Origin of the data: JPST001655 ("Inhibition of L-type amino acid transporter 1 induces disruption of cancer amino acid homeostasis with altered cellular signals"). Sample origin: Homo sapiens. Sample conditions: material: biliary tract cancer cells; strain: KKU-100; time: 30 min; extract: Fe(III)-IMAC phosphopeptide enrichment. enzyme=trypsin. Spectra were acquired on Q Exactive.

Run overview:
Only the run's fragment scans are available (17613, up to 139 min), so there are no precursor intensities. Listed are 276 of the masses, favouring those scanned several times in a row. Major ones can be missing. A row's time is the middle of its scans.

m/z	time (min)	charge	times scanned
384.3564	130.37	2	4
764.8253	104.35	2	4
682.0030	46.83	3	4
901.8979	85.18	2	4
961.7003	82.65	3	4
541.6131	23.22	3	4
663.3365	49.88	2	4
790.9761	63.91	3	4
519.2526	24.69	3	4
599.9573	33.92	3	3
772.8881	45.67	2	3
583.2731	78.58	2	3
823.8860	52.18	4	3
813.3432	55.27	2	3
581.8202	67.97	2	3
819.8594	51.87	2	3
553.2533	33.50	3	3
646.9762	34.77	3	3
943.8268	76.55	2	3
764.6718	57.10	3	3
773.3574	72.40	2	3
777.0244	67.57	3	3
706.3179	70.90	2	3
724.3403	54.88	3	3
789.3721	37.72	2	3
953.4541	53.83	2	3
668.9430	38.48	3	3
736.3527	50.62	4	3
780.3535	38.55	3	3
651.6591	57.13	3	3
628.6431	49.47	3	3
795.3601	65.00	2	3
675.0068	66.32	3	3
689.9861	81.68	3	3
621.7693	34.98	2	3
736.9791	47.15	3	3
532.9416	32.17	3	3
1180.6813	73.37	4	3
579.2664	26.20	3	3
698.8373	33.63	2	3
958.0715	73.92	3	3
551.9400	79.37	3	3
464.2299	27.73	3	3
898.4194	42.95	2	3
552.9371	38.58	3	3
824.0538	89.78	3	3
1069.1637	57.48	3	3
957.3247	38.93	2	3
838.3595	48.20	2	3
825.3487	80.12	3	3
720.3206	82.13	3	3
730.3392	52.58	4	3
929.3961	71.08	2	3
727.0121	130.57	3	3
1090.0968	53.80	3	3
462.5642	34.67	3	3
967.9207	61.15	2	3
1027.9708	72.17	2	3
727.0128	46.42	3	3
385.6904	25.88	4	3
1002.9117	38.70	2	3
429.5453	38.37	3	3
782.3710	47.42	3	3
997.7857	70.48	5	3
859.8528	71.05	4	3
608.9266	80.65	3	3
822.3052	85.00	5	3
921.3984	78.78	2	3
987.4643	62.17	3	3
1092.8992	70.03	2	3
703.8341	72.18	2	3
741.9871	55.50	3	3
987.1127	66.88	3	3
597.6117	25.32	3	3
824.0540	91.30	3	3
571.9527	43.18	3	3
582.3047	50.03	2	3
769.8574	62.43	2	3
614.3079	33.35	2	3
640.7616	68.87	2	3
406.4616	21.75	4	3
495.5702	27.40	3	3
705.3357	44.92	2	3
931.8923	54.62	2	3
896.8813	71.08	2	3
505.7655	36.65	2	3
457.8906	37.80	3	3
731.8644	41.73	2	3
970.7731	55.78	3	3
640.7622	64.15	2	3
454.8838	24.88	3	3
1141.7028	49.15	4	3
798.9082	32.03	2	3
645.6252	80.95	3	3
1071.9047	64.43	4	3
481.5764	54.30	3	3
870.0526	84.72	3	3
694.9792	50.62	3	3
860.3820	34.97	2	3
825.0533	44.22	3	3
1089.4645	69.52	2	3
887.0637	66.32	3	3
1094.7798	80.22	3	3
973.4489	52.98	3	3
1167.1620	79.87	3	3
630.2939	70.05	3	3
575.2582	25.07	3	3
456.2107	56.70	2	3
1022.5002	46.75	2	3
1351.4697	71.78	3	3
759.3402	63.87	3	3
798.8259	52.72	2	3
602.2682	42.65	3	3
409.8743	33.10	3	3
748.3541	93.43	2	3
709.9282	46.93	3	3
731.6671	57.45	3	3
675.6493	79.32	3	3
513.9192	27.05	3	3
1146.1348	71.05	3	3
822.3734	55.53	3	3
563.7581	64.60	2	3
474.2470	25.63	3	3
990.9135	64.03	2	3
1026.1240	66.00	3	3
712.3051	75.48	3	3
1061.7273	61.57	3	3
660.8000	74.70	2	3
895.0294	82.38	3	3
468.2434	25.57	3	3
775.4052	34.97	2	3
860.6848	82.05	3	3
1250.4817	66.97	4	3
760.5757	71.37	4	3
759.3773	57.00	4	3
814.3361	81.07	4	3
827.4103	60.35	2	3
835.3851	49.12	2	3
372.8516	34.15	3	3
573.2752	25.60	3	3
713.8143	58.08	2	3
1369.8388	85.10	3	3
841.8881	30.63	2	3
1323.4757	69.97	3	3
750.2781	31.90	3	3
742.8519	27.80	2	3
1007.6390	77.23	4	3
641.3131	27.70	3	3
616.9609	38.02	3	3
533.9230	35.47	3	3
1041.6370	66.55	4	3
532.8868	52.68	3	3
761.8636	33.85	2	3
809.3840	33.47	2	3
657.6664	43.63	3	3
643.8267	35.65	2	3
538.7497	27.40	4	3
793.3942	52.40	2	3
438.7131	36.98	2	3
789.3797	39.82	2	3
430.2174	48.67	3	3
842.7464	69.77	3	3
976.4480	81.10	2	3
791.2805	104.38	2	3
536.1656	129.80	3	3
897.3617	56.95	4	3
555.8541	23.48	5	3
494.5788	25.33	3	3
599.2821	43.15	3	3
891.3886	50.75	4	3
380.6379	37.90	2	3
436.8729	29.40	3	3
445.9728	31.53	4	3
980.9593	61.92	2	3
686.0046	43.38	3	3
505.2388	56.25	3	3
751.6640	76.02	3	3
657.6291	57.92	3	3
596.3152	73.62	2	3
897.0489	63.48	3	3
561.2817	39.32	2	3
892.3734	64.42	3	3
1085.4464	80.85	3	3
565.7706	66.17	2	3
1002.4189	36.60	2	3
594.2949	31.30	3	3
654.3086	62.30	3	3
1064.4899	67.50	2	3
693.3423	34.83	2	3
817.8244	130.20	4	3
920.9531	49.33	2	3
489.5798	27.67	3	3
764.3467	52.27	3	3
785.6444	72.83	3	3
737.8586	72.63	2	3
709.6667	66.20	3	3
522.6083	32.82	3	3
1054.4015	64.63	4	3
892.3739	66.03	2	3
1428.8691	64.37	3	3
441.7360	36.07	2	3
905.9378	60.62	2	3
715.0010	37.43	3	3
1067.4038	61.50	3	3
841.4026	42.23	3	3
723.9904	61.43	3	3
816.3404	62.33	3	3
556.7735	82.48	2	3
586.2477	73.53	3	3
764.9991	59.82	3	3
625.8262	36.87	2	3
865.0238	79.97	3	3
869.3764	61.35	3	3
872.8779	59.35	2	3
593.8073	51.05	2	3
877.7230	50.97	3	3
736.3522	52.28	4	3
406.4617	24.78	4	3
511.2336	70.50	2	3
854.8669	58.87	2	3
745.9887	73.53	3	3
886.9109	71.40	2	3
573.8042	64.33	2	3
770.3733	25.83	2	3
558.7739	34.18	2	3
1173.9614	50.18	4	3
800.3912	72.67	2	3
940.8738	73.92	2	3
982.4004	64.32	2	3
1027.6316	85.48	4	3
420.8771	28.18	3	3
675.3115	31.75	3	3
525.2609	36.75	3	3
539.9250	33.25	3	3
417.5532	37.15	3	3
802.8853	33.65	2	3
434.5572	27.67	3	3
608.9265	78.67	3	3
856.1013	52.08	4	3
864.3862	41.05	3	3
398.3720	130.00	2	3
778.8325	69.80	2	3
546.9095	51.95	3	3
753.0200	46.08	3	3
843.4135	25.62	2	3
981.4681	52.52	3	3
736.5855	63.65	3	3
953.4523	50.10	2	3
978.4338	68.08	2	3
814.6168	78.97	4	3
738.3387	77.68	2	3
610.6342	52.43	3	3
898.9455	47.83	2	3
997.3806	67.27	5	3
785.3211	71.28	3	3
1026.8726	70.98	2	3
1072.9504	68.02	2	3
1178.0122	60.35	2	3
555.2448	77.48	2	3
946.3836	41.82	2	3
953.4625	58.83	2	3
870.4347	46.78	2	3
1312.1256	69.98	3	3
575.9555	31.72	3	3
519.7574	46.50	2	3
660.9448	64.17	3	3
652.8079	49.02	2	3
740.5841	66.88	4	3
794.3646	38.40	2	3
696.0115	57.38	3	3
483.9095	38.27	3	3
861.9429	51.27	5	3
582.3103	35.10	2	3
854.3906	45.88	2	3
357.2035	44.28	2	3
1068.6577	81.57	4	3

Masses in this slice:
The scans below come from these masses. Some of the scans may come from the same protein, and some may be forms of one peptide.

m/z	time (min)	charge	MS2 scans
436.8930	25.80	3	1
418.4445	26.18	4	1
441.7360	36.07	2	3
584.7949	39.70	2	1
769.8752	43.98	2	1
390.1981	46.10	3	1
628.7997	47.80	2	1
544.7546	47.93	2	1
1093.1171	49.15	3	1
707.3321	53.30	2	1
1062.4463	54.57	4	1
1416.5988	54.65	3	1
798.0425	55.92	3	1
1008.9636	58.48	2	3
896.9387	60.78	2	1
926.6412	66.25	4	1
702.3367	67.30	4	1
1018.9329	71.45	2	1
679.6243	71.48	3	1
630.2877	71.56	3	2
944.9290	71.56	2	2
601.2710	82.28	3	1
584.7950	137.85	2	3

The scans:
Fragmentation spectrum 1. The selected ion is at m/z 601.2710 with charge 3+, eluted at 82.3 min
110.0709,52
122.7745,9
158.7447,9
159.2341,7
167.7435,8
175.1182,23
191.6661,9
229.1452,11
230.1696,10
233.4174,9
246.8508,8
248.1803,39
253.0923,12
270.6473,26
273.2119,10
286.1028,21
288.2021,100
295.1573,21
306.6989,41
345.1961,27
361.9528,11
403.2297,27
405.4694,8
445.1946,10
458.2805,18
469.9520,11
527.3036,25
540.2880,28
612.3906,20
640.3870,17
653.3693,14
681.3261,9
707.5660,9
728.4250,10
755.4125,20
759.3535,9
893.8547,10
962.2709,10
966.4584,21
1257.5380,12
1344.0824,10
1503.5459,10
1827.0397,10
Peak assignments: 175.1182: y1 | 288.2021: y2 | 403.2297: y3 | 540.2880: y4 | 270.6473: y4 2+ | 653.3693: y5 | 345.1961: b1 | 458.2805: b2 | 966.4584: y8-H3PO4 | 527.3036: b3-H3PO4 | 640.3870: b4-H3PO4 | 755.4125: b5-H3PO4 | 253.0923: internal HD | 110.0709: immonium H | 230.1696: tag ion
Match: (tmt)-DIS(ph)LDS(ph)ELHDLR (very high)
From: Thyroid receptor-interacting protein 11 (TRIP11, Q15643)

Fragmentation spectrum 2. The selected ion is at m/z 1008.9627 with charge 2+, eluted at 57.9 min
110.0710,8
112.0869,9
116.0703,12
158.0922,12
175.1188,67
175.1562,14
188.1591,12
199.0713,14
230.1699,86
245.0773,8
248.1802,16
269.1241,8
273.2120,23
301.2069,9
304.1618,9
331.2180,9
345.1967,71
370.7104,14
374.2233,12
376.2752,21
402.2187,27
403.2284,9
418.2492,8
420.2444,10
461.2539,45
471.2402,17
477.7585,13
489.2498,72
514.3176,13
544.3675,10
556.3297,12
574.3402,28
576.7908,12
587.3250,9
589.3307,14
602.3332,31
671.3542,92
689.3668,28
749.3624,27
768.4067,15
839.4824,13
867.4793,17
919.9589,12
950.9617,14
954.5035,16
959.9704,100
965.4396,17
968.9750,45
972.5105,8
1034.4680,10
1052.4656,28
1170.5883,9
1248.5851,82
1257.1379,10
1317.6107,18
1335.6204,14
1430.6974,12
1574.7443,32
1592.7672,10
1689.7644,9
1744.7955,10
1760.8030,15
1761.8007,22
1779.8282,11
Peak assignments: 175.1188: y1 | 304.1618: y2 | 403.2284: y3 | 589.3307: y5 | 749.3624: y6 | 1248.5851: y11 | 345.1967: b1 | 402.2187: b2 | 489.2498: b3 | 602.3332: b4 | 158.0922: y1-NH3 | 1317.6107: y12-H3PO4 | 1430.6974: y13-H3PO4 | 1574.7443: y15-H3PO4 | 471.2402: b3-H2O | 671.3542: b5-H3PO4 | 768.4067: b6-H3PO4 | 867.4793: b7-H3PO4 | 954.5035: b8-H3PO4 | 1034.4680: b8-H2O | 1170.5883: b10-H3PO4 | 374.2233: a2 | 461.2539: a3 | 574.3402: a4 | 959.9704: precursor-H3PO4 2+ | 112.0869: immonium R-NH3 | 230.1699: tag ion
Match: (tmt)-DGSIS(ph)PVSSEC(cam)SVVER (very high)
From: Zinc finger and BTB domain-containing protein 44 (ZBTB44, Q8NCP5)

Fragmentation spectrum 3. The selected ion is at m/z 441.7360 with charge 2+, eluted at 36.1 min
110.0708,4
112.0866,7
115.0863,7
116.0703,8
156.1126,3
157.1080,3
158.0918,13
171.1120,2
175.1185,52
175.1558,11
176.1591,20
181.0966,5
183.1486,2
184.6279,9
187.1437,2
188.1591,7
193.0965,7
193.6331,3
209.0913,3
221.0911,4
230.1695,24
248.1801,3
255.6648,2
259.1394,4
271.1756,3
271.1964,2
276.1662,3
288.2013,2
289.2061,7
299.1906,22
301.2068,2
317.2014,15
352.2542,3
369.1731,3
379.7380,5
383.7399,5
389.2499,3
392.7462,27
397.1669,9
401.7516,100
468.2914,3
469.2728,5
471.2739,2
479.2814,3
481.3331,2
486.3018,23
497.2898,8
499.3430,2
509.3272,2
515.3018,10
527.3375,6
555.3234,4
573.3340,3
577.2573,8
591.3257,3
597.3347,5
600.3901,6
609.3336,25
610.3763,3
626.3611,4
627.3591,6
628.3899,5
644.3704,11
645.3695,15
Peak assignments: -
Match: unassigned

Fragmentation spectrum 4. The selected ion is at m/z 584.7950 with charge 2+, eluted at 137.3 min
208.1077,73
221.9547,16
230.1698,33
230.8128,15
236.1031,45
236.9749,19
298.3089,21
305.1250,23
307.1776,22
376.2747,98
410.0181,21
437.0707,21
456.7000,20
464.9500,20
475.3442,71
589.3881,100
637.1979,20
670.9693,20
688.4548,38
Peak assignments: 376.2747: y1 | 475.3442: y2 | 589.3881: y3 | 688.4548: y4 | 230.1698: tag ion
Match: (ac)-SSS(ph)PVNVK(tmt) (moderate); alternatively (ac)-SS(ph)SPVNVK(tmt) (very low); alternatively (ac)-S(ph)SSPVNVK(tmt) (very low)
The peaks do not settle the modification site.
From: Heterogeneous nuclear ribonucleoprotein U (HNRNPU, Q00839)

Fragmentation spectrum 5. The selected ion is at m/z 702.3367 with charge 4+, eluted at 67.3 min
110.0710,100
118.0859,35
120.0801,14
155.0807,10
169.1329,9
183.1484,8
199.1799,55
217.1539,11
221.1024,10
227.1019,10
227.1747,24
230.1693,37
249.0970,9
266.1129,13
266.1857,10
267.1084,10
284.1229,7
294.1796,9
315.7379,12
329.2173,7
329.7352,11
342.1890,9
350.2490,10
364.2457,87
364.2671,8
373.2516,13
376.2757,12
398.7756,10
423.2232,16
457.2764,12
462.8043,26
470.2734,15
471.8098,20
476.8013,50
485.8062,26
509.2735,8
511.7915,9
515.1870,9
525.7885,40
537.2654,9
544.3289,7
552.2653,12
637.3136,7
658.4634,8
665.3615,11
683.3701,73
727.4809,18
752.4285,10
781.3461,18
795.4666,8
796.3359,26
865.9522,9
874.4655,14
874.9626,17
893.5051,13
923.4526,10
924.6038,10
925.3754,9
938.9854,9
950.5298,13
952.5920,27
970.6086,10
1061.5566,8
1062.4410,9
Peak assignments: 118.0859: y1 | 217.1539: y2 | 658.4634: b2 | 329.7352: b2 2+ | 525.7885: b5 2+ | 923.4526: b12 2+ | 727.4809: b3-H3PO4 | 364.2457: b3-H3PO4 2+ | 952.5920: b5-H3PO4 | 476.8013: b5-H3PO4 2+ | 752.4285: b10-H3PO4 2+ | 874.4655: b12-H3PO4 2+ | 938.9854: b13-H3PO4 2+ | 294.1796: internal PPV | 423.2232: internal PPVE | 515.1870: internal HFDD | 552.2653: internal PPVEE | 110.0710: immonium H | 120.0801: immonium F | 230.1693: tag ion | 874.9626: b12-H3PO4 2+ isotope
Match: (tmt)-AK(tmt)S(ph)PQPPVEEEDEHFDDTVV (high)
From: Heterogeneous nuclear ribonucleoprotein U (HNRNPU, Q00839)

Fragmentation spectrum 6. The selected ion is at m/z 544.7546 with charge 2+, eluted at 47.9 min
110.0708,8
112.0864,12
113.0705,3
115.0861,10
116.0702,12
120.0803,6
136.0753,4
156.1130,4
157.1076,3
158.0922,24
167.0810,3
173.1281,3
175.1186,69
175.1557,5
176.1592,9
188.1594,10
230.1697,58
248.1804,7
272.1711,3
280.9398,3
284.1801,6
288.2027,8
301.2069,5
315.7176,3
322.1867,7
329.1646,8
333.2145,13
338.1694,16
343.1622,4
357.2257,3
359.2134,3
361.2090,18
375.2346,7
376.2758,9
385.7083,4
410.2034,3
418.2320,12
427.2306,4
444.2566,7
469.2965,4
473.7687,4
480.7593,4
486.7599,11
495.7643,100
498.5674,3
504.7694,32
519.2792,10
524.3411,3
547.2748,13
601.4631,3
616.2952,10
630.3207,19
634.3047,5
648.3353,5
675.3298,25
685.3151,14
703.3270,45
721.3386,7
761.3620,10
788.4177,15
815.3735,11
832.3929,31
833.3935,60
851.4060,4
Peak assignments: 175.1186: y1 | 288.2027: y2 | 361.2090: b1 | 418.2320: b2 | 547.2748: b3 | 634.3047: b4 | 157.1076: y1-H2O | 158.0922: y1-NH3 | 357.2257: y3-H3PO4 | 444.2566: y4-H3PO4 | 630.3207: y6-H3PO4 | 616.2952: b4-H2O | 703.3270: b5-H3PO4 | 333.2145: a1 | 519.2792: a3 | 495.7643: precursor-H3PO4 2+ | 112.0864: immonium R-NH3 | 230.1697: tag ion
Match: (tmt)-MGESS(ph)LR (low); alternatively (tmt)-MGES(ph)SLR (low)
The peaks do not settle the modification site.
From: SWI/SNF-related matrix-associated actin-dependent regulator of chromatin subfamily A member 5 (SMARCA5, O60264) (or a close relative)

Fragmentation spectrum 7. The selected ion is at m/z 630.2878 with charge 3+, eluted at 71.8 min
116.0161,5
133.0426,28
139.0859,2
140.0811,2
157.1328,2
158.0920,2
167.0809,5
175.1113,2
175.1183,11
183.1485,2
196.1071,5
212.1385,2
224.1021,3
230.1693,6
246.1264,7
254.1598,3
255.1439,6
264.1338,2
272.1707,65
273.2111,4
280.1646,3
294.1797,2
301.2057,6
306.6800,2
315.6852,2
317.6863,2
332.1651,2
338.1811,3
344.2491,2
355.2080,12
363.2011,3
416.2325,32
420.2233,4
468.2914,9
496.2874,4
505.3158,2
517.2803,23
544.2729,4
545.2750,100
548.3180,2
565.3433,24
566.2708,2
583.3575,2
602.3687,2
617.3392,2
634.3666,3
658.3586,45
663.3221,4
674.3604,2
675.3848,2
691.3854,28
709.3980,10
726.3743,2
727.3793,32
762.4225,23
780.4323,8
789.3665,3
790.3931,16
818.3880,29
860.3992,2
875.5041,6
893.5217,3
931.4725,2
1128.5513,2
Peak assignments: 175.1183: y1 | 272.1707: y2 | 566.2708: y4 | 663.3221: y5 | 332.1651: y5 2+ | 301.2057: b1 | 416.2325: b2 | 545.2750: b3 | 658.3586: b4 | 818.3880: b5 | 931.4725: b6 | 158.0920: y1-NH3 | 254.1598: y2-H2O | 255.1439: y2-NH3 | 355.2080: y3-H3PO4 | 468.2914: y4-H3PO4 | 565.3433: y5-H3PO4 | 789.3665: y7-H3PO4 | 860.3992: y8-H3PO4 | 1128.5513: b9-H3PO4 | 273.2111: a1 | 517.2803: a3 | 790.3931: a5 | 133.0426: immonium C(cam) | 230.1693: tag ion
Match: (tmt)-ADEIC(cam)IAGS(ph)PLT(ph)PR (very high)
From: Retinoblastoma-like protein 2 (RBL2, Q08999)

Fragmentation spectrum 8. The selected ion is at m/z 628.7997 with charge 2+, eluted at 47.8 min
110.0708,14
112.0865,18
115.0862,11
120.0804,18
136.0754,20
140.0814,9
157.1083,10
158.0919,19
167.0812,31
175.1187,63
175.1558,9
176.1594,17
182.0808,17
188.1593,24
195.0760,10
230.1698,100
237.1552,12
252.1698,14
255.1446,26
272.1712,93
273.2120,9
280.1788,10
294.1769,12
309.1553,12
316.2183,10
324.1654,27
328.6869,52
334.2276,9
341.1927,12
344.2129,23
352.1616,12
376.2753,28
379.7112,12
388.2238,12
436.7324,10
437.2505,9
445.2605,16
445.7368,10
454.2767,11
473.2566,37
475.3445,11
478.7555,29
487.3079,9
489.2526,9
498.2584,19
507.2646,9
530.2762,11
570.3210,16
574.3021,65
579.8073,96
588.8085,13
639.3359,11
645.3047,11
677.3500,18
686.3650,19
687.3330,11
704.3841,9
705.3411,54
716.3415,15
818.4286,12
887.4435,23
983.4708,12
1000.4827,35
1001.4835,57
Peak assignments: 175.1187: y1 | 272.1712: y2 | 344.2129: b1 | 473.2566: b2 | 574.3021: b3 | 705.3411: b4 | 818.4286: b5 | 157.1083: y1-H2O | 158.0919: y1-NH3 | 255.1446: y2-NH3 | 341.1927: y3-H3PO4 | 454.2767: y4-H3PO4 | 686.3650: y6-H3PO4 | 687.3330: b4-H2O | 887.4435: b6-H3PO4 | 316.2183: a1 | 445.2605: a2 | 677.3500: a4 | 579.8073: precursor-H3PO4 2+ | 112.0865: immonium R-NH3 | 230.1698: tag ion
Match: (tmt)-NETMLS(ph)PR (very high)
From: Retinoblastoma-like protein 2 (RBL2, Q08999)

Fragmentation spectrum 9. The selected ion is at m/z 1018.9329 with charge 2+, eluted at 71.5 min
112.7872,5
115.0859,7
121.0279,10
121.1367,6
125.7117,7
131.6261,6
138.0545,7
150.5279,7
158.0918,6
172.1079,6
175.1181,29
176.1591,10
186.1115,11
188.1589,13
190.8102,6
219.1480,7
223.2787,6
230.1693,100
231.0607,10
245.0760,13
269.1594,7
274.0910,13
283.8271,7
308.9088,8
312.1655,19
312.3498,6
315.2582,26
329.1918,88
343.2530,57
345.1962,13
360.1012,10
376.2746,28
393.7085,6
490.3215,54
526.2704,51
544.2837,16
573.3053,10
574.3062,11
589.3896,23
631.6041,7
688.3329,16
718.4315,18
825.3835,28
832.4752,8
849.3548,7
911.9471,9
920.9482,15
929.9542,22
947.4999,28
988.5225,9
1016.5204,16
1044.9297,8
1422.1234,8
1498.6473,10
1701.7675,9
Peak assignments: 175.1181: y1 | 329.1918: y3 | 343.2530: b1 | 490.3215: b2 | 589.3896: b3 | 718.4315: b4 | 832.4752: b5 | 947.4999: b6 | 158.0918: y1-NH3 | 312.1655: y3-NH3 | 526.2704: y6-H3PO4 | 825.3835: y9-H3PO4 | 1016.5204: b7-H3PO4 | 315.2582: a1 | 230.1693: tag ion
Match: (tmt)-LFVENDS(ph)PSDGGT(ph)PGR (moderate); alternatively (tmt)-LFVENDS(ph)PS(ph)DGGTPGR (very low)
The peaks do not settle the modification site.
From: Retinoblastoma-like protein 2 (RBL2, Q08999)

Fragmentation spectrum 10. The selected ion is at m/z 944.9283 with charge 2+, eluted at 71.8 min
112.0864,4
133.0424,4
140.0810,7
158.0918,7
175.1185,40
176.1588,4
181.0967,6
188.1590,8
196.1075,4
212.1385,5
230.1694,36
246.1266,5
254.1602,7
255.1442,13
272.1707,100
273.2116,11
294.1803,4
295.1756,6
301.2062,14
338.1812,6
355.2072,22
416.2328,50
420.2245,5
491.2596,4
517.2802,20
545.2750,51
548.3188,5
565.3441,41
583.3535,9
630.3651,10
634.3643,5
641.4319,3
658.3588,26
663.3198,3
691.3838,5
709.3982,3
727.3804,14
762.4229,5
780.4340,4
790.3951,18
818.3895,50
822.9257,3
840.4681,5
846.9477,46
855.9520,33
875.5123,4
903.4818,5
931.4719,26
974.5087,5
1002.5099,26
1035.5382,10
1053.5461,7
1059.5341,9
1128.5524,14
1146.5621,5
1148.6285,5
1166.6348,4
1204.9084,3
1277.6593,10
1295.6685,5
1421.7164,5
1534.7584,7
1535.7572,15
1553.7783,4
Same neutral mass as scan 7, in a different charge state and at about the same time. Shared peaks include that scan's b2, b3, b4, b5, b6, y1, y2 and y5.
Peak assignments: 175.1185: y1 | 272.1707: y2 | 663.3198: y5 | 301.2062: b1 | 416.2328: b2 | 545.2750: b3 | 658.3588: b4 | 818.3895: b5 | 931.4719: b6 | 1002.5099: b7 | 1059.5341: b8 | 158.0918: y1-NH3 | 254.1602: y2-H2O | 255.1442: y2-NH3 | 355.2072: y3-H3PO4 | 565.3441: y5-H3PO4 | 1128.5524: b9-H3PO4 | 273.2116: a1 | 517.2802: a3 | 630.3651: a4 | 790.3951: a5 | 903.4818: a6 | 974.5087: a7 | 112.0864: immonium R-NH3 | 133.0424: immonium C(cam) | 230.1694: tag ion
Match: (tmt)-ADEIC(cam)IAGS(ph)PLT(ph)PR (very high)
From: Retinoblastoma-like protein 2 (RBL2, Q08999)

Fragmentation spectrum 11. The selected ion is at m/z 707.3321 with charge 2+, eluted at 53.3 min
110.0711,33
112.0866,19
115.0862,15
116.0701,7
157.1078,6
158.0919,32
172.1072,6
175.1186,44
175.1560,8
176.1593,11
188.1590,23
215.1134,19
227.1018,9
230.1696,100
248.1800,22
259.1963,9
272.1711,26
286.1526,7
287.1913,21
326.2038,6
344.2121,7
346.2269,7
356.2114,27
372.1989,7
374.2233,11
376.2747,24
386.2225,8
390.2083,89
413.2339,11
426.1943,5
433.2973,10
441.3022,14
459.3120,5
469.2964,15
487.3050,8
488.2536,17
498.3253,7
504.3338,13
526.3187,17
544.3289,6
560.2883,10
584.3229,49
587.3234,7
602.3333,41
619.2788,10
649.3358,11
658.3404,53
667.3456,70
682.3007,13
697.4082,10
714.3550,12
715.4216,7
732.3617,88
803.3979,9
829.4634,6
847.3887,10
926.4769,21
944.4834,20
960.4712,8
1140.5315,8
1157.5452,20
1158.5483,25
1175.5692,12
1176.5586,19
Peak assignments: 175.1186: y1 | 390.2083: y4 | 619.2788: y7 | 732.3617: y8 | 847.3887: y9 | 960.4712: y10 | 287.1913: b1 | 682.3007: b4 | 157.1078: y1-H2O | 158.0919: y1-NH3 | 215.1134: y2-NH3 | 286.1526: y3-NH3 | 372.1989: y4-H2O | 714.3550: y8-H2O | 356.2114: b2-H3PO4 | 469.2964: b3-H3PO4 | 584.3229: b4-H3PO4 | 697.4082: b5-H3PO4 | 926.4769: b8-H3PO4 | 259.1963: a1 | 426.1943: a2 | 658.3404: precursor-H3PO4 2+ | 112.0866: immonium R-NH3 | 230.1696: tag ion
Match: (tmt)-GS(ph)LDLGGDSAGR (very high)
From: Heterogeneous nuclear ribonucleoprotein U (HNRNPU, Q00839)

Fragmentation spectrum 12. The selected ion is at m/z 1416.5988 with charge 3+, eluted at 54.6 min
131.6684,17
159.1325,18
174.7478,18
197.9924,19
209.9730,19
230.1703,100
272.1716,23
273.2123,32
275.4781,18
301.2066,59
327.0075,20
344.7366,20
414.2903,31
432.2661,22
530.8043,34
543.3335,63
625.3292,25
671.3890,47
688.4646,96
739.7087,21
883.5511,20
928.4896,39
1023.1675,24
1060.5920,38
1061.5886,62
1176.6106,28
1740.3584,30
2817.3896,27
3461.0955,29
Peak assignments: 688.4646: y4 | 344.7366: y4 2+ | 1176.6106: y8 | 301.2066: b1 | 414.2903: b2 | 543.3335: b3 | 671.3890: b4 | 928.4896: b6 | 273.2123: a1 | 230.1703: tag ion
Match: (tmt)-ALEQQEAES(ph)DS(ph)SDTEEK(tmt)DDDDDDEEDVGK(tmt)R as its M+1 isotope (very low); alternatively (tmt)-ALEQQEAES(ph)DSS(ph)DTEEK(tmt)DDDDDDEEDVGK(tmt)R as its M+1 isotope (very low); alternatively (tmt)-ALEQQEAESDS(ph)S(ph)DTEEK(tmt)DDDDDDEEDVGK(tmt)R as its M+1 isotope (very low); alternatively (tmt)-ALEQQEAES(ph)DSSDT(ph)EEK(tmt)DDDDDDEEDVGK(tmt)R as its M+1 isotope (very low)
The peaks do not settle the modification site.
From: Protein MAK16 homolog (MAK16, Q9BXY0), if the peptide is right

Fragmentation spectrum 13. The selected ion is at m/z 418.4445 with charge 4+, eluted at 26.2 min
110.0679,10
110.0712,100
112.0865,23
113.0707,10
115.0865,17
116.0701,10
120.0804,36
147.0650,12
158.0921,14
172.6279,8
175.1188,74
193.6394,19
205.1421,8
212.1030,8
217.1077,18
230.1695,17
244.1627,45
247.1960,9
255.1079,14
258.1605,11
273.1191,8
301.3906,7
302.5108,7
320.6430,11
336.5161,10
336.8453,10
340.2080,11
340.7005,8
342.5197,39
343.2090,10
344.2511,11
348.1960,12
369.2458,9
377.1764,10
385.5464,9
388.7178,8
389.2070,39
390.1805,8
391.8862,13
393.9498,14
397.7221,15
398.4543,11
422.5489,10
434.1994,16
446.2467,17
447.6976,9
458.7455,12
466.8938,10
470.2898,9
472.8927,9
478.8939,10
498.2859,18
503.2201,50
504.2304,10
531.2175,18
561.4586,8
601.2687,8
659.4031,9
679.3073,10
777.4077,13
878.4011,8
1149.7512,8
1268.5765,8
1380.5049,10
Peak assignments: 175.1188: y1 | 377.1764: y3 | 434.1994: y4 | 193.6394: b1 2+ | 258.1605: b2 2+ | 777.4077: b4 | 389.2070: b4 2+ | 158.0921: y1-NH3 | 273.1191: y2-NH3 | 503.2201: y5-H3PO4 | 320.6430: y6-H3PO4 2+ | 498.2859: b2-NH3 | 458.7455: b5-NH3 2+ | 393.9498: precursor-H3PO4 4+ | 110.0712: immonium H | 112.0865: immonium R-NH3 | 120.0804: immonium F | 230.1695: tag ion
Match: (tmt)-REFDRHS(ph)GSDR (very high)
From: SERPINE1 mRNA-binding protein 1 (SERBP1, Q8NC51)

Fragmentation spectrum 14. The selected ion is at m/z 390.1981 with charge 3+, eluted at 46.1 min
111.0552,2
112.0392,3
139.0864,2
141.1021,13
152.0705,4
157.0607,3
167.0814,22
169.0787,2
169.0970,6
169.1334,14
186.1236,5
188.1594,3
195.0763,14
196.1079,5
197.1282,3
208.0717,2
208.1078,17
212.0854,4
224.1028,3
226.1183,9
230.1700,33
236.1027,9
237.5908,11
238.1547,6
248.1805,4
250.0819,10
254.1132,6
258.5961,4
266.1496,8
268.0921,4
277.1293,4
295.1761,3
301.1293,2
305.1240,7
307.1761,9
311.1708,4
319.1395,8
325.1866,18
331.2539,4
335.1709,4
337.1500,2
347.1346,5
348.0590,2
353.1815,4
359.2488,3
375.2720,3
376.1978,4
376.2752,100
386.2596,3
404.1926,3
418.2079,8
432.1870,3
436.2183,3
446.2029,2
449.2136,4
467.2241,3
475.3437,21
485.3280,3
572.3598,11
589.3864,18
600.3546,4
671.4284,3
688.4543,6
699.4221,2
Peak assignments: 376.2752: y1 | 475.3437: y2 | 589.3864: y3 | 688.4543: y4 | 359.2488: y1-NH3 | 572.3598: y3-NH3 | 671.4284: y4-NH3 | 311.1708: internal PVN | 230.1700: tag ion
Match: (ac)-SSS(ph)PVNVK(tmt) (low); alternatively (ac)-SS(ph)SPVNVK(tmt) (very low); alternatively (ac)-S(ph)SSPVNVK(tmt) (very low)
The peaks do not settle the modification site.
From: Heterogeneous nuclear ribonucleoprotein U (HNRNPU, Q00839)

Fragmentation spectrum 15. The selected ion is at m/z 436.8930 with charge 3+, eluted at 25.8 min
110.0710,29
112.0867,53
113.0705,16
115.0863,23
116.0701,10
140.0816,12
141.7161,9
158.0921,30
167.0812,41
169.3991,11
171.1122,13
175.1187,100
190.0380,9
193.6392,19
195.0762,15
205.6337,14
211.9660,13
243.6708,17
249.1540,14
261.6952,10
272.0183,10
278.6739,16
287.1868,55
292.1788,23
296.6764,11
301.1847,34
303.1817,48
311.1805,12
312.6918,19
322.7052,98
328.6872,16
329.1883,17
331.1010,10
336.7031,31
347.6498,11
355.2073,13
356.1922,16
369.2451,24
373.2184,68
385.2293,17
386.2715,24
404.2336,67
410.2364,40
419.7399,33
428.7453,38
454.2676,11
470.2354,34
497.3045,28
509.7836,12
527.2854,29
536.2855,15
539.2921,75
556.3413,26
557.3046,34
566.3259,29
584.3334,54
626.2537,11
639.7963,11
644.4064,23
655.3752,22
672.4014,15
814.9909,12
Peak assignments: 175.1187: y1 | 373.2184: y3 | 386.2715: b1 | 193.6392: b1 2+ | 301.1847: b3 2+ | 672.4014: b4 | 336.7031: b4 2+ | 385.2293: b5 2+ | 158.0921: y1-NH3 | 355.2073: y3-H2O | 356.1922: y3-NH3 | 539.2921: y5-H3PO4 | 497.3045: b2-NH3 | 249.1540: b2-NH3 2+ | 584.3334: b3-NH3 | 292.1788: b3-H2O 2+ | 655.3752: b4-NH3 | 419.7399: b6-H3PO4 2+ | 644.4064: a4 | 404.2336: precursor-H3PO4 3+ | 112.0867: immonium R-NH3
Match: (tmt)-RQSAPS(ph)PTR (very high)
From: Rap guanine nucleotide exchange factor 1 (RAPGEF1, Q13905)

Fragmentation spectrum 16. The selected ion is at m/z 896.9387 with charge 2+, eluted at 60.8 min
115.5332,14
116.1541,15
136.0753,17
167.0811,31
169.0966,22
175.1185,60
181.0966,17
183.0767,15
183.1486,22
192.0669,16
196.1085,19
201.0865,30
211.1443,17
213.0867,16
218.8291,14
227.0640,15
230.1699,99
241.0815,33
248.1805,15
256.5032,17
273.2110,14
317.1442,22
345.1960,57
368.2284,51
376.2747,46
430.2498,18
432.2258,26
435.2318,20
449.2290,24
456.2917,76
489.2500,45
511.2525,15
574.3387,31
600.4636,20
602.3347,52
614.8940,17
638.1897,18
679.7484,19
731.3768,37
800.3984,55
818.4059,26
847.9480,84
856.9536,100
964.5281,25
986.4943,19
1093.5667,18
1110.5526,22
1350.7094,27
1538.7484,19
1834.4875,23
Peak assignments: 175.1185: y1 | 456.2917: y4 | 345.1960: b1 | 432.2258: b2 | 489.2500: b3 | 602.3347: b4 | 731.3768: b5 | 368.2284: y3-NH3 | 1093.5667: y11-H3PO4 | 1350.7094: y14-H3PO4 | 800.3984: b6-H3PO4 | 1110.5526: b10-H3PO4 | 574.3387: a4 | 847.9480: precursor-H3PO4 2+ | 169.0966: internal PA | 183.0767: internal AE-H2O | 183.1486: internal PL-CO | 201.0865: internal AE | 211.1443: internal PL | 511.2525: internal PAAAEA | 230.1699: tag ion
Match: (tmt)-DSGLES(ph)PAAAEAPLR (very high)
From: Ubiquitin carboxyl-terminal hydrolase MINDY-2 (MINDY2, Q8NBR6)

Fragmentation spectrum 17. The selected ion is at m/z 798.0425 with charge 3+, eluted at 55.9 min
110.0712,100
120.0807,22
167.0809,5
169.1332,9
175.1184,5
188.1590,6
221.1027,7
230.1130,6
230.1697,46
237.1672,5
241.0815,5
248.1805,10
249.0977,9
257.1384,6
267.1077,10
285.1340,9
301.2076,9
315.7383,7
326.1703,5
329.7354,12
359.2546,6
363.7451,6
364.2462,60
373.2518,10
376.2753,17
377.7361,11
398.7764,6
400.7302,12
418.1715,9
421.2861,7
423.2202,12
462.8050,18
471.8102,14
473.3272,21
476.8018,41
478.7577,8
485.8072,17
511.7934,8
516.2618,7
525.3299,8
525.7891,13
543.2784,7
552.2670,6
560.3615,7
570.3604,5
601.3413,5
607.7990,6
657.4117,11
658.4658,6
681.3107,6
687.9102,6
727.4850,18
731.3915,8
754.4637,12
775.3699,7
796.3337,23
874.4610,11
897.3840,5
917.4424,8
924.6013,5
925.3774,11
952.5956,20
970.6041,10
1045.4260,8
Compared with scan 5, this peptide measures about 414.21 Da lighter. Shared peaks include that scan's b2, b2 2+ and b5 2+.
Peak assignments: 418.1715: y3 | 301.2076: b1 | 658.4658: b2 | 329.7354: b2 2+ | 525.7891: b5 2+ | 727.4850: b3-H3PO4 | 364.2462: b3-H3PO4 2+ | 952.5956: b5-H3PO4 | 476.8018: b5-H3PO4 2+ | 525.3299: b6-H3PO4 2+ | 687.9102: b9-H3PO4 2+ | 874.4610: b12-H3PO4 2+ | 249.0977: internal EH-H2O | 257.1384: internal HF-CO | 267.1077: internal EH | 285.1340: internal HF | 326.1703: internal PVE | 423.2202: internal PPVE | 552.2670: internal PPVEE | 681.3107: internal PPVEEE | 110.0712: immonium H | 120.0807: immonium F | 230.1697: tag ion
Match: (tmt)-AK(tmt)S(ph)PQPPVEEEDEHFD (very high)
From: Heterogeneous nuclear ribonucleoprotein U (HNRNPU, Q00839)

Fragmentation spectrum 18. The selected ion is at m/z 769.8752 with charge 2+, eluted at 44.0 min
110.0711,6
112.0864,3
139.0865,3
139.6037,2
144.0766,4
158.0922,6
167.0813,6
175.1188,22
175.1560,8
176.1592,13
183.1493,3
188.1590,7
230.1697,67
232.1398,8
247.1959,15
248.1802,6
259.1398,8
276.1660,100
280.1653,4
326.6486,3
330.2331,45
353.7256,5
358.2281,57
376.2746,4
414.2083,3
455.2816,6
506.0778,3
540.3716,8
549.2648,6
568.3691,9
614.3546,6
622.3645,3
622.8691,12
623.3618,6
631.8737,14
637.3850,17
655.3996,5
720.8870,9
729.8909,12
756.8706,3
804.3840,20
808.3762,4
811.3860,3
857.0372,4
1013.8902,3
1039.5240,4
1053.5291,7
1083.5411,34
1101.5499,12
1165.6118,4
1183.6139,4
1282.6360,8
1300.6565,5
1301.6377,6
Peak assignments: 175.1188: y1 | 276.1660: y2 | 549.2648: y5 | 804.3840: y8 | 358.2281: b1 | 455.2816: b2 | 568.3691: b3 | 158.0922: y1-NH3 | 259.1398: y2-NH3 | 1083.5411: y11-H3PO4 | 637.3850: b4-H3PO4 | 1165.6118: b10-H3PO4 | 330.2331: a1 | 540.3716: a3 | 720.8870: precursor-H3PO4 2+ | 112.0864: immonium R-NH3 | 230.1697: tag ion
Match: (tmt)-QPLS(ph)PSATGDTR (high)
From: Protein KRBA1 (KRBA1, A5PL33)

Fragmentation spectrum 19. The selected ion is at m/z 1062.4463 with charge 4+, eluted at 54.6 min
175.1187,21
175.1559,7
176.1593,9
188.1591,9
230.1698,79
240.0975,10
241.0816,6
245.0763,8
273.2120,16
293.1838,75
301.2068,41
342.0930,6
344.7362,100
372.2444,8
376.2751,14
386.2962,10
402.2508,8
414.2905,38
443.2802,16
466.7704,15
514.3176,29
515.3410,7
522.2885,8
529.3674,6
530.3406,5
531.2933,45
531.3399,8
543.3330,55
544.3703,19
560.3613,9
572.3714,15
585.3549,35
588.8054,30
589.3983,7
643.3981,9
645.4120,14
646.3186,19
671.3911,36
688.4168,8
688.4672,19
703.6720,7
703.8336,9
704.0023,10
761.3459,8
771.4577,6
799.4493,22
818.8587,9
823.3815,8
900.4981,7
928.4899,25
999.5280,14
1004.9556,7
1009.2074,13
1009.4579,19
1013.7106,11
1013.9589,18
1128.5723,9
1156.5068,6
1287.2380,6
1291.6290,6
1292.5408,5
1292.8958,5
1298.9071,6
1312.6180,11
Peak assignments: 175.1187: y1 | 589.3983: y3 | 688.4672: y4 | 344.7362: y4 2+ | 402.2508: y5 2+ | 466.7704: y6 2+ | 531.2933: y7 2+ | 588.8054: y8 2+ | 1291.6290: y9 | 646.3186: y9 2+ | 703.8336: y10 2+ | 761.3459: y11 2+ | 818.8587: y12 2+ | 703.6720: y14 3+ | 823.3815: y17 3+ | 301.2068: b1 | 414.2905: b2 | 543.3330: b3 | 671.3911: b4 | 799.4493: b5 | 928.4899: b6 | 999.5280: b7 | 1128.5723: b8 | 572.3714: y3-NH3 | 522.2885: y7-H2O 2+ | 1312.6180: b10-H3PO4 | 273.2120: a1 | 386.2962: a2 | 515.3410: a3 | 643.3981: a4 | 771.4577: a5 | 900.4981: a6 | 245.0763: internal DE | 230.1698: tag ion | 704.0023: y14 3+ isotope
Match: (tmt)-ALEQQEAES(ph)DSS(ph)DTEEK(tmt)DDDDDDEEDVGK(tmt)R (very low); alternatively (tmt)-ALEQQEAES(ph)DS(ph)SDTEEK(tmt)DDDDDDEEDVGK(tmt)R (very low); alternatively (tmt)-ALEQQEAESDS(ph)S(ph)DTEEK(tmt)DDDDDDEEDVGK(tmt)R (very low); alternatively (tmt)-ALEQQEAES(ph)DSSDT(ph)EEK(tmt)DDDDDDEEDVGK(tmt)R (very low)
The peaks do not settle the modification site.
From: Protein MAK16 homolog (MAK16, Q9BXY0), if the peptide is right

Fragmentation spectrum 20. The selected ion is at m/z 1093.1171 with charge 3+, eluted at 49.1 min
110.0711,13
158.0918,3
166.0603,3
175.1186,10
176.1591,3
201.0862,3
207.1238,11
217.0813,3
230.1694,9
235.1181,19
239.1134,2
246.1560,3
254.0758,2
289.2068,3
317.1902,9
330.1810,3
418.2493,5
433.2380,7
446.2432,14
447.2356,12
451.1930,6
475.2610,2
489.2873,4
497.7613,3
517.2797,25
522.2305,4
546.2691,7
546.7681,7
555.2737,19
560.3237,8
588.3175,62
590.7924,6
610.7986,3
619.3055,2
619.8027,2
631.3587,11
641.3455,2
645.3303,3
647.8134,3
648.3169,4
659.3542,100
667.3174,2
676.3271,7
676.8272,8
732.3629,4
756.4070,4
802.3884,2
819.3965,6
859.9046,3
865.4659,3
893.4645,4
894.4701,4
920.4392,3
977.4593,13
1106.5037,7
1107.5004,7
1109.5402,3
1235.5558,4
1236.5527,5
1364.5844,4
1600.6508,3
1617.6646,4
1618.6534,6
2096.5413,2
Peak assignments: 175.1186: y1 | 246.1560: y2 | 317.1902: y3 | 645.3303: y6 | 732.3629: y7 | 819.3965: y8 | 920.4392: y9 | 977.4593: y10 | 1106.5037: y11 | 1235.5558: y12 | 1364.5844: y13 | 446.2432: b2 | 517.2797: b3 | 588.3175: b4 | 659.3542: b5 | 756.4070: b6 | 893.4645: b7 | 447.2356: b7 2+ | 497.7613: b8 2+ | 1109.5402: b9 | 555.2737: b9 2+ | 590.7924: b10 2+ | 619.3055: b11 2+ | 647.8134: b12 2+ | 676.3271: b13 2+ | 158.0918: y1-NH3 | 641.3455: b5-H2O | 546.2691: b9-H2O 2+ | 667.3174: b13-H2O 2+ | 289.2068: a1 | 418.2493: a2 | 489.2873: a3 | 560.3237: a4 | 631.3587: a5 | 865.4659: a7 | 201.0862: internal EA | 207.1238: internal PH-CO | 217.0813: internal TD | 235.1181: internal PH | 239.1134: internal HT | 451.1930: internal PHTD | 522.2305: internal PHTDA | 110.0711: immonium H | 230.1694: tag ion | 546.7681: b9-H2O 2+ isotope | 619.8027: b11 2+ isotope | 648.3169: b12 2+ isotope | 676.8272: b13 2+ isotope | 894.4701: b7 isotope | 1107.5004: y11 isotope | 1236.5527: y12 isotope
Match: (tmt)-SEAAAPHTDAGGGLS(ph)S(ph)DEEEGTSSQAEAAR (very high)
From: DNA repair protein complementing XP-C cells (XPC, Q01831)

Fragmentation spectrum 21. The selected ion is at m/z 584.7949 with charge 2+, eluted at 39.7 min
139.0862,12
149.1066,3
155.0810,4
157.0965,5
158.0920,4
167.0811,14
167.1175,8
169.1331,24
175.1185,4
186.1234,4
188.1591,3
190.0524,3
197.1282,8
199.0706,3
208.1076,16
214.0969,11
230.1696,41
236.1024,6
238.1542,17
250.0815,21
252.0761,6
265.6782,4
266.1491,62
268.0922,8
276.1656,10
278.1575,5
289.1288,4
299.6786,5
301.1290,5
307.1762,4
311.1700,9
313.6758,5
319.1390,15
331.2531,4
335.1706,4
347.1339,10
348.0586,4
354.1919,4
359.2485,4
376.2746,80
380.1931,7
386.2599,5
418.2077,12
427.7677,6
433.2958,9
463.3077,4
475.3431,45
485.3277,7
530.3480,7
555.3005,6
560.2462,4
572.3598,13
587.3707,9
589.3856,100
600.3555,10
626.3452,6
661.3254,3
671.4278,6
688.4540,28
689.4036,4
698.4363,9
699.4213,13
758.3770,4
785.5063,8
Peak assignments: 376.2746: y1 | 475.3431: y2 | 589.3856: y3 | 688.4540: y4 | 785.5063: y5 | 359.2485: y1-NH3 | 572.3598: y3-NH3 | 671.4278: y4-NH3 | 427.7677: y6-H3PO4 2+ | 199.0706: b2-H2O | 311.1700: internal PVN | 230.1696: tag ion
Match: (ac)-SSS(ph)PVNVK(tmt) (high)
From: Heterogeneous nuclear ribonucleoprotein U (HNRNPU, Q00839)

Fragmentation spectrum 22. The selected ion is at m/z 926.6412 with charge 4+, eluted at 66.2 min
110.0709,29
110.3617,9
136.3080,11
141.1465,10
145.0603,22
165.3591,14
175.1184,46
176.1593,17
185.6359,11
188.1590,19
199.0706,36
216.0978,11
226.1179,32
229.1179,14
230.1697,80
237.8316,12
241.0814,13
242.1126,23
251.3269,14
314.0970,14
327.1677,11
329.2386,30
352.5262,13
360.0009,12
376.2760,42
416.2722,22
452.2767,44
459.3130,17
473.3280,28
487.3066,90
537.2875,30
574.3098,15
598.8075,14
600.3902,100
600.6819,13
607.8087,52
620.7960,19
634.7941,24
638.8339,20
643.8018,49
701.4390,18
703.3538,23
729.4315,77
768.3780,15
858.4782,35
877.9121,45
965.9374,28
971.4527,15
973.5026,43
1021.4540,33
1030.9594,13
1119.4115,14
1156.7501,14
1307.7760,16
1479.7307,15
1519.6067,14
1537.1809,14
Peak assignments: -
Match: not identified

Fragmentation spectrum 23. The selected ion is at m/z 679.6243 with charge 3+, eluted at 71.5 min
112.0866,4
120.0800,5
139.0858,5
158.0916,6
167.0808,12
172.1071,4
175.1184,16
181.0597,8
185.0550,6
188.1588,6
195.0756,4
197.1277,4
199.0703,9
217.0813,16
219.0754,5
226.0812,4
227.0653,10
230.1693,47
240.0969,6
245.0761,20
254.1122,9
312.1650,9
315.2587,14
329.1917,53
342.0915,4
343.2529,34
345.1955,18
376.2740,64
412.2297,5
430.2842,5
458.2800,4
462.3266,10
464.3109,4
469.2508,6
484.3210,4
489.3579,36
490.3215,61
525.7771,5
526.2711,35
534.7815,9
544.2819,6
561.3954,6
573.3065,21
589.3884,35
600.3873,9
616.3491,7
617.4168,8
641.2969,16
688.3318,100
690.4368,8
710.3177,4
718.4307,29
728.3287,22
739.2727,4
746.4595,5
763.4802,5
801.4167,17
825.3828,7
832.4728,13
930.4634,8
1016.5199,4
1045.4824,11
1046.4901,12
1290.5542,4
Peak assignments: 175.1184: y1 | 329.1917: y3 | 739.2727: y7 | 343.2529: b1 | 490.3215: b2 | 589.3884: b3 | 718.4307: b4 | 832.4728: b5 | 158.0916: y1-NH3 | 312.1650: y3-NH3 | 412.2297: y4-H3PO4 | 469.2508: y5-H3PO4 | 526.2711: y6-H3PO4 | 641.2969: y7-H3PO4 | 728.3287: y8-H3PO4 | 825.3828: y9-H3PO4 | 1016.5199: b7-H3PO4 | 315.2587: a1 | 462.3266: a2 | 561.3954: a3 | 690.4368: a4 | 112.0866: immonium R-NH3 | 120.0800: immonium F | 230.1693: tag ion
Match: (tmt)-LFVENDS(ph)PSDGGT(ph)PGR (very high)
From: Retinoblastoma-like protein 2 (RBL2, Q08999)

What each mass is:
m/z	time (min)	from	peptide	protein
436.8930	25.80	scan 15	(tmt)-RQSAPS(ph)PTR	RAPGEF1
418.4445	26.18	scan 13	(tmt)-REFDRHS(ph)GSDR	SERBP1
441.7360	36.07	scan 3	unknown	-
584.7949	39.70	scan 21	(ac)-SSS(ph)PVNVK(tmt)	HNRNPU
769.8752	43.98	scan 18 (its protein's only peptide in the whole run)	(tmt)-QPLS(ph)PSATGDTR	KRBA1 (rests on one peptide)
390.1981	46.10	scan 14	(ac)-SSS(ph)PVNVK(tmt) (site uncertain)	HNRNPU
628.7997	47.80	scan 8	(tmt)-NETMLS(ph)PR	RBL2
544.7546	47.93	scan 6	(tmt)-MGESS(ph)LR (site uncertain)	SMARCA5 (or a close relative)
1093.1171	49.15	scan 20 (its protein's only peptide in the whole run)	(tmt)-SEAAAPHTDAGGGLS(ph)S(ph)DEEEGTSSQAEAAR	XPC (rests on one peptide)
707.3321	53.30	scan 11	(tmt)-GS(ph)LDLGGDSAGR	HNRNPU
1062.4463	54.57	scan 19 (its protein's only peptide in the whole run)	(tmt)-ALEQQEAES(ph)DSS(ph)DTEEK(tmt)DDDDDDEEDVGK(tmt)R (only a guess)	MAK16, if the peptide is right (rests on one peptide)
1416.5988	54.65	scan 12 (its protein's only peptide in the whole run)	(tmt)-ALEQQEAES(ph)DS(ph)SDTEEK(tmt)DDDDDDEEDVGK(tmt)R as its M+1 isotope (only a guess)	MAK16, if the peptide is right (rests on one peptide)
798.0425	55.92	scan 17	(tmt)-AK(tmt)S(ph)PQPPVEEEDEHFD	HNRNPU
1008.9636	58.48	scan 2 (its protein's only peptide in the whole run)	(tmt)-DGSIS(ph)PVSSEC(cam)SVVER	ZBTB44 (rests on one peptide)
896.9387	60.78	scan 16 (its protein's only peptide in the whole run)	(tmt)-DSGLES(ph)PAAAEAPLR	MINDY2 (rests on one peptide)
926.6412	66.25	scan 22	unknown	-
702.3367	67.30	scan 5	(tmt)-AK(tmt)S(ph)PQPPVEEEDEHFDDTVV	HNRNPU
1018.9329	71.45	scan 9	(tmt)-LFVENDS(ph)PSDGGT(ph)PGR (site uncertain)	RBL2
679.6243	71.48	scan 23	(tmt)-LFVENDS(ph)PSDGGT(ph)PGR	RBL2
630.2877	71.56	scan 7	(tmt)-ADEIC(cam)IAGS(ph)PLT(ph)PR	RBL2
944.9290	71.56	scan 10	(tmt)-ADEIC(cam)IAGS(ph)PLT(ph)PR	RBL2
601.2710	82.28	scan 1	(tmt)-DIS(ph)LDS(ph)ELHDLR	TRIP11
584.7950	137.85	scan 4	(ac)-SSS(ph)PVNVK(tmt) (site uncertain)	HNRNPU

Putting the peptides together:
- Scans 4, 5, 11, 14, 17 and 21: 4 peptides of Heterogeneous nuclear ribonucleoprotein U (HNRNPU, Q00839). These scans cover residues 2-9, 58-69 and 269-288 of its 825 residues.
- Scans 7, 8, 9, 10 and 23: 3 peptides of Retinoblastoma-like protein 2 (RBL2, Q08999). These scans cover residues 631-644, 682-697 and 1063-1070 of its 1139 residues.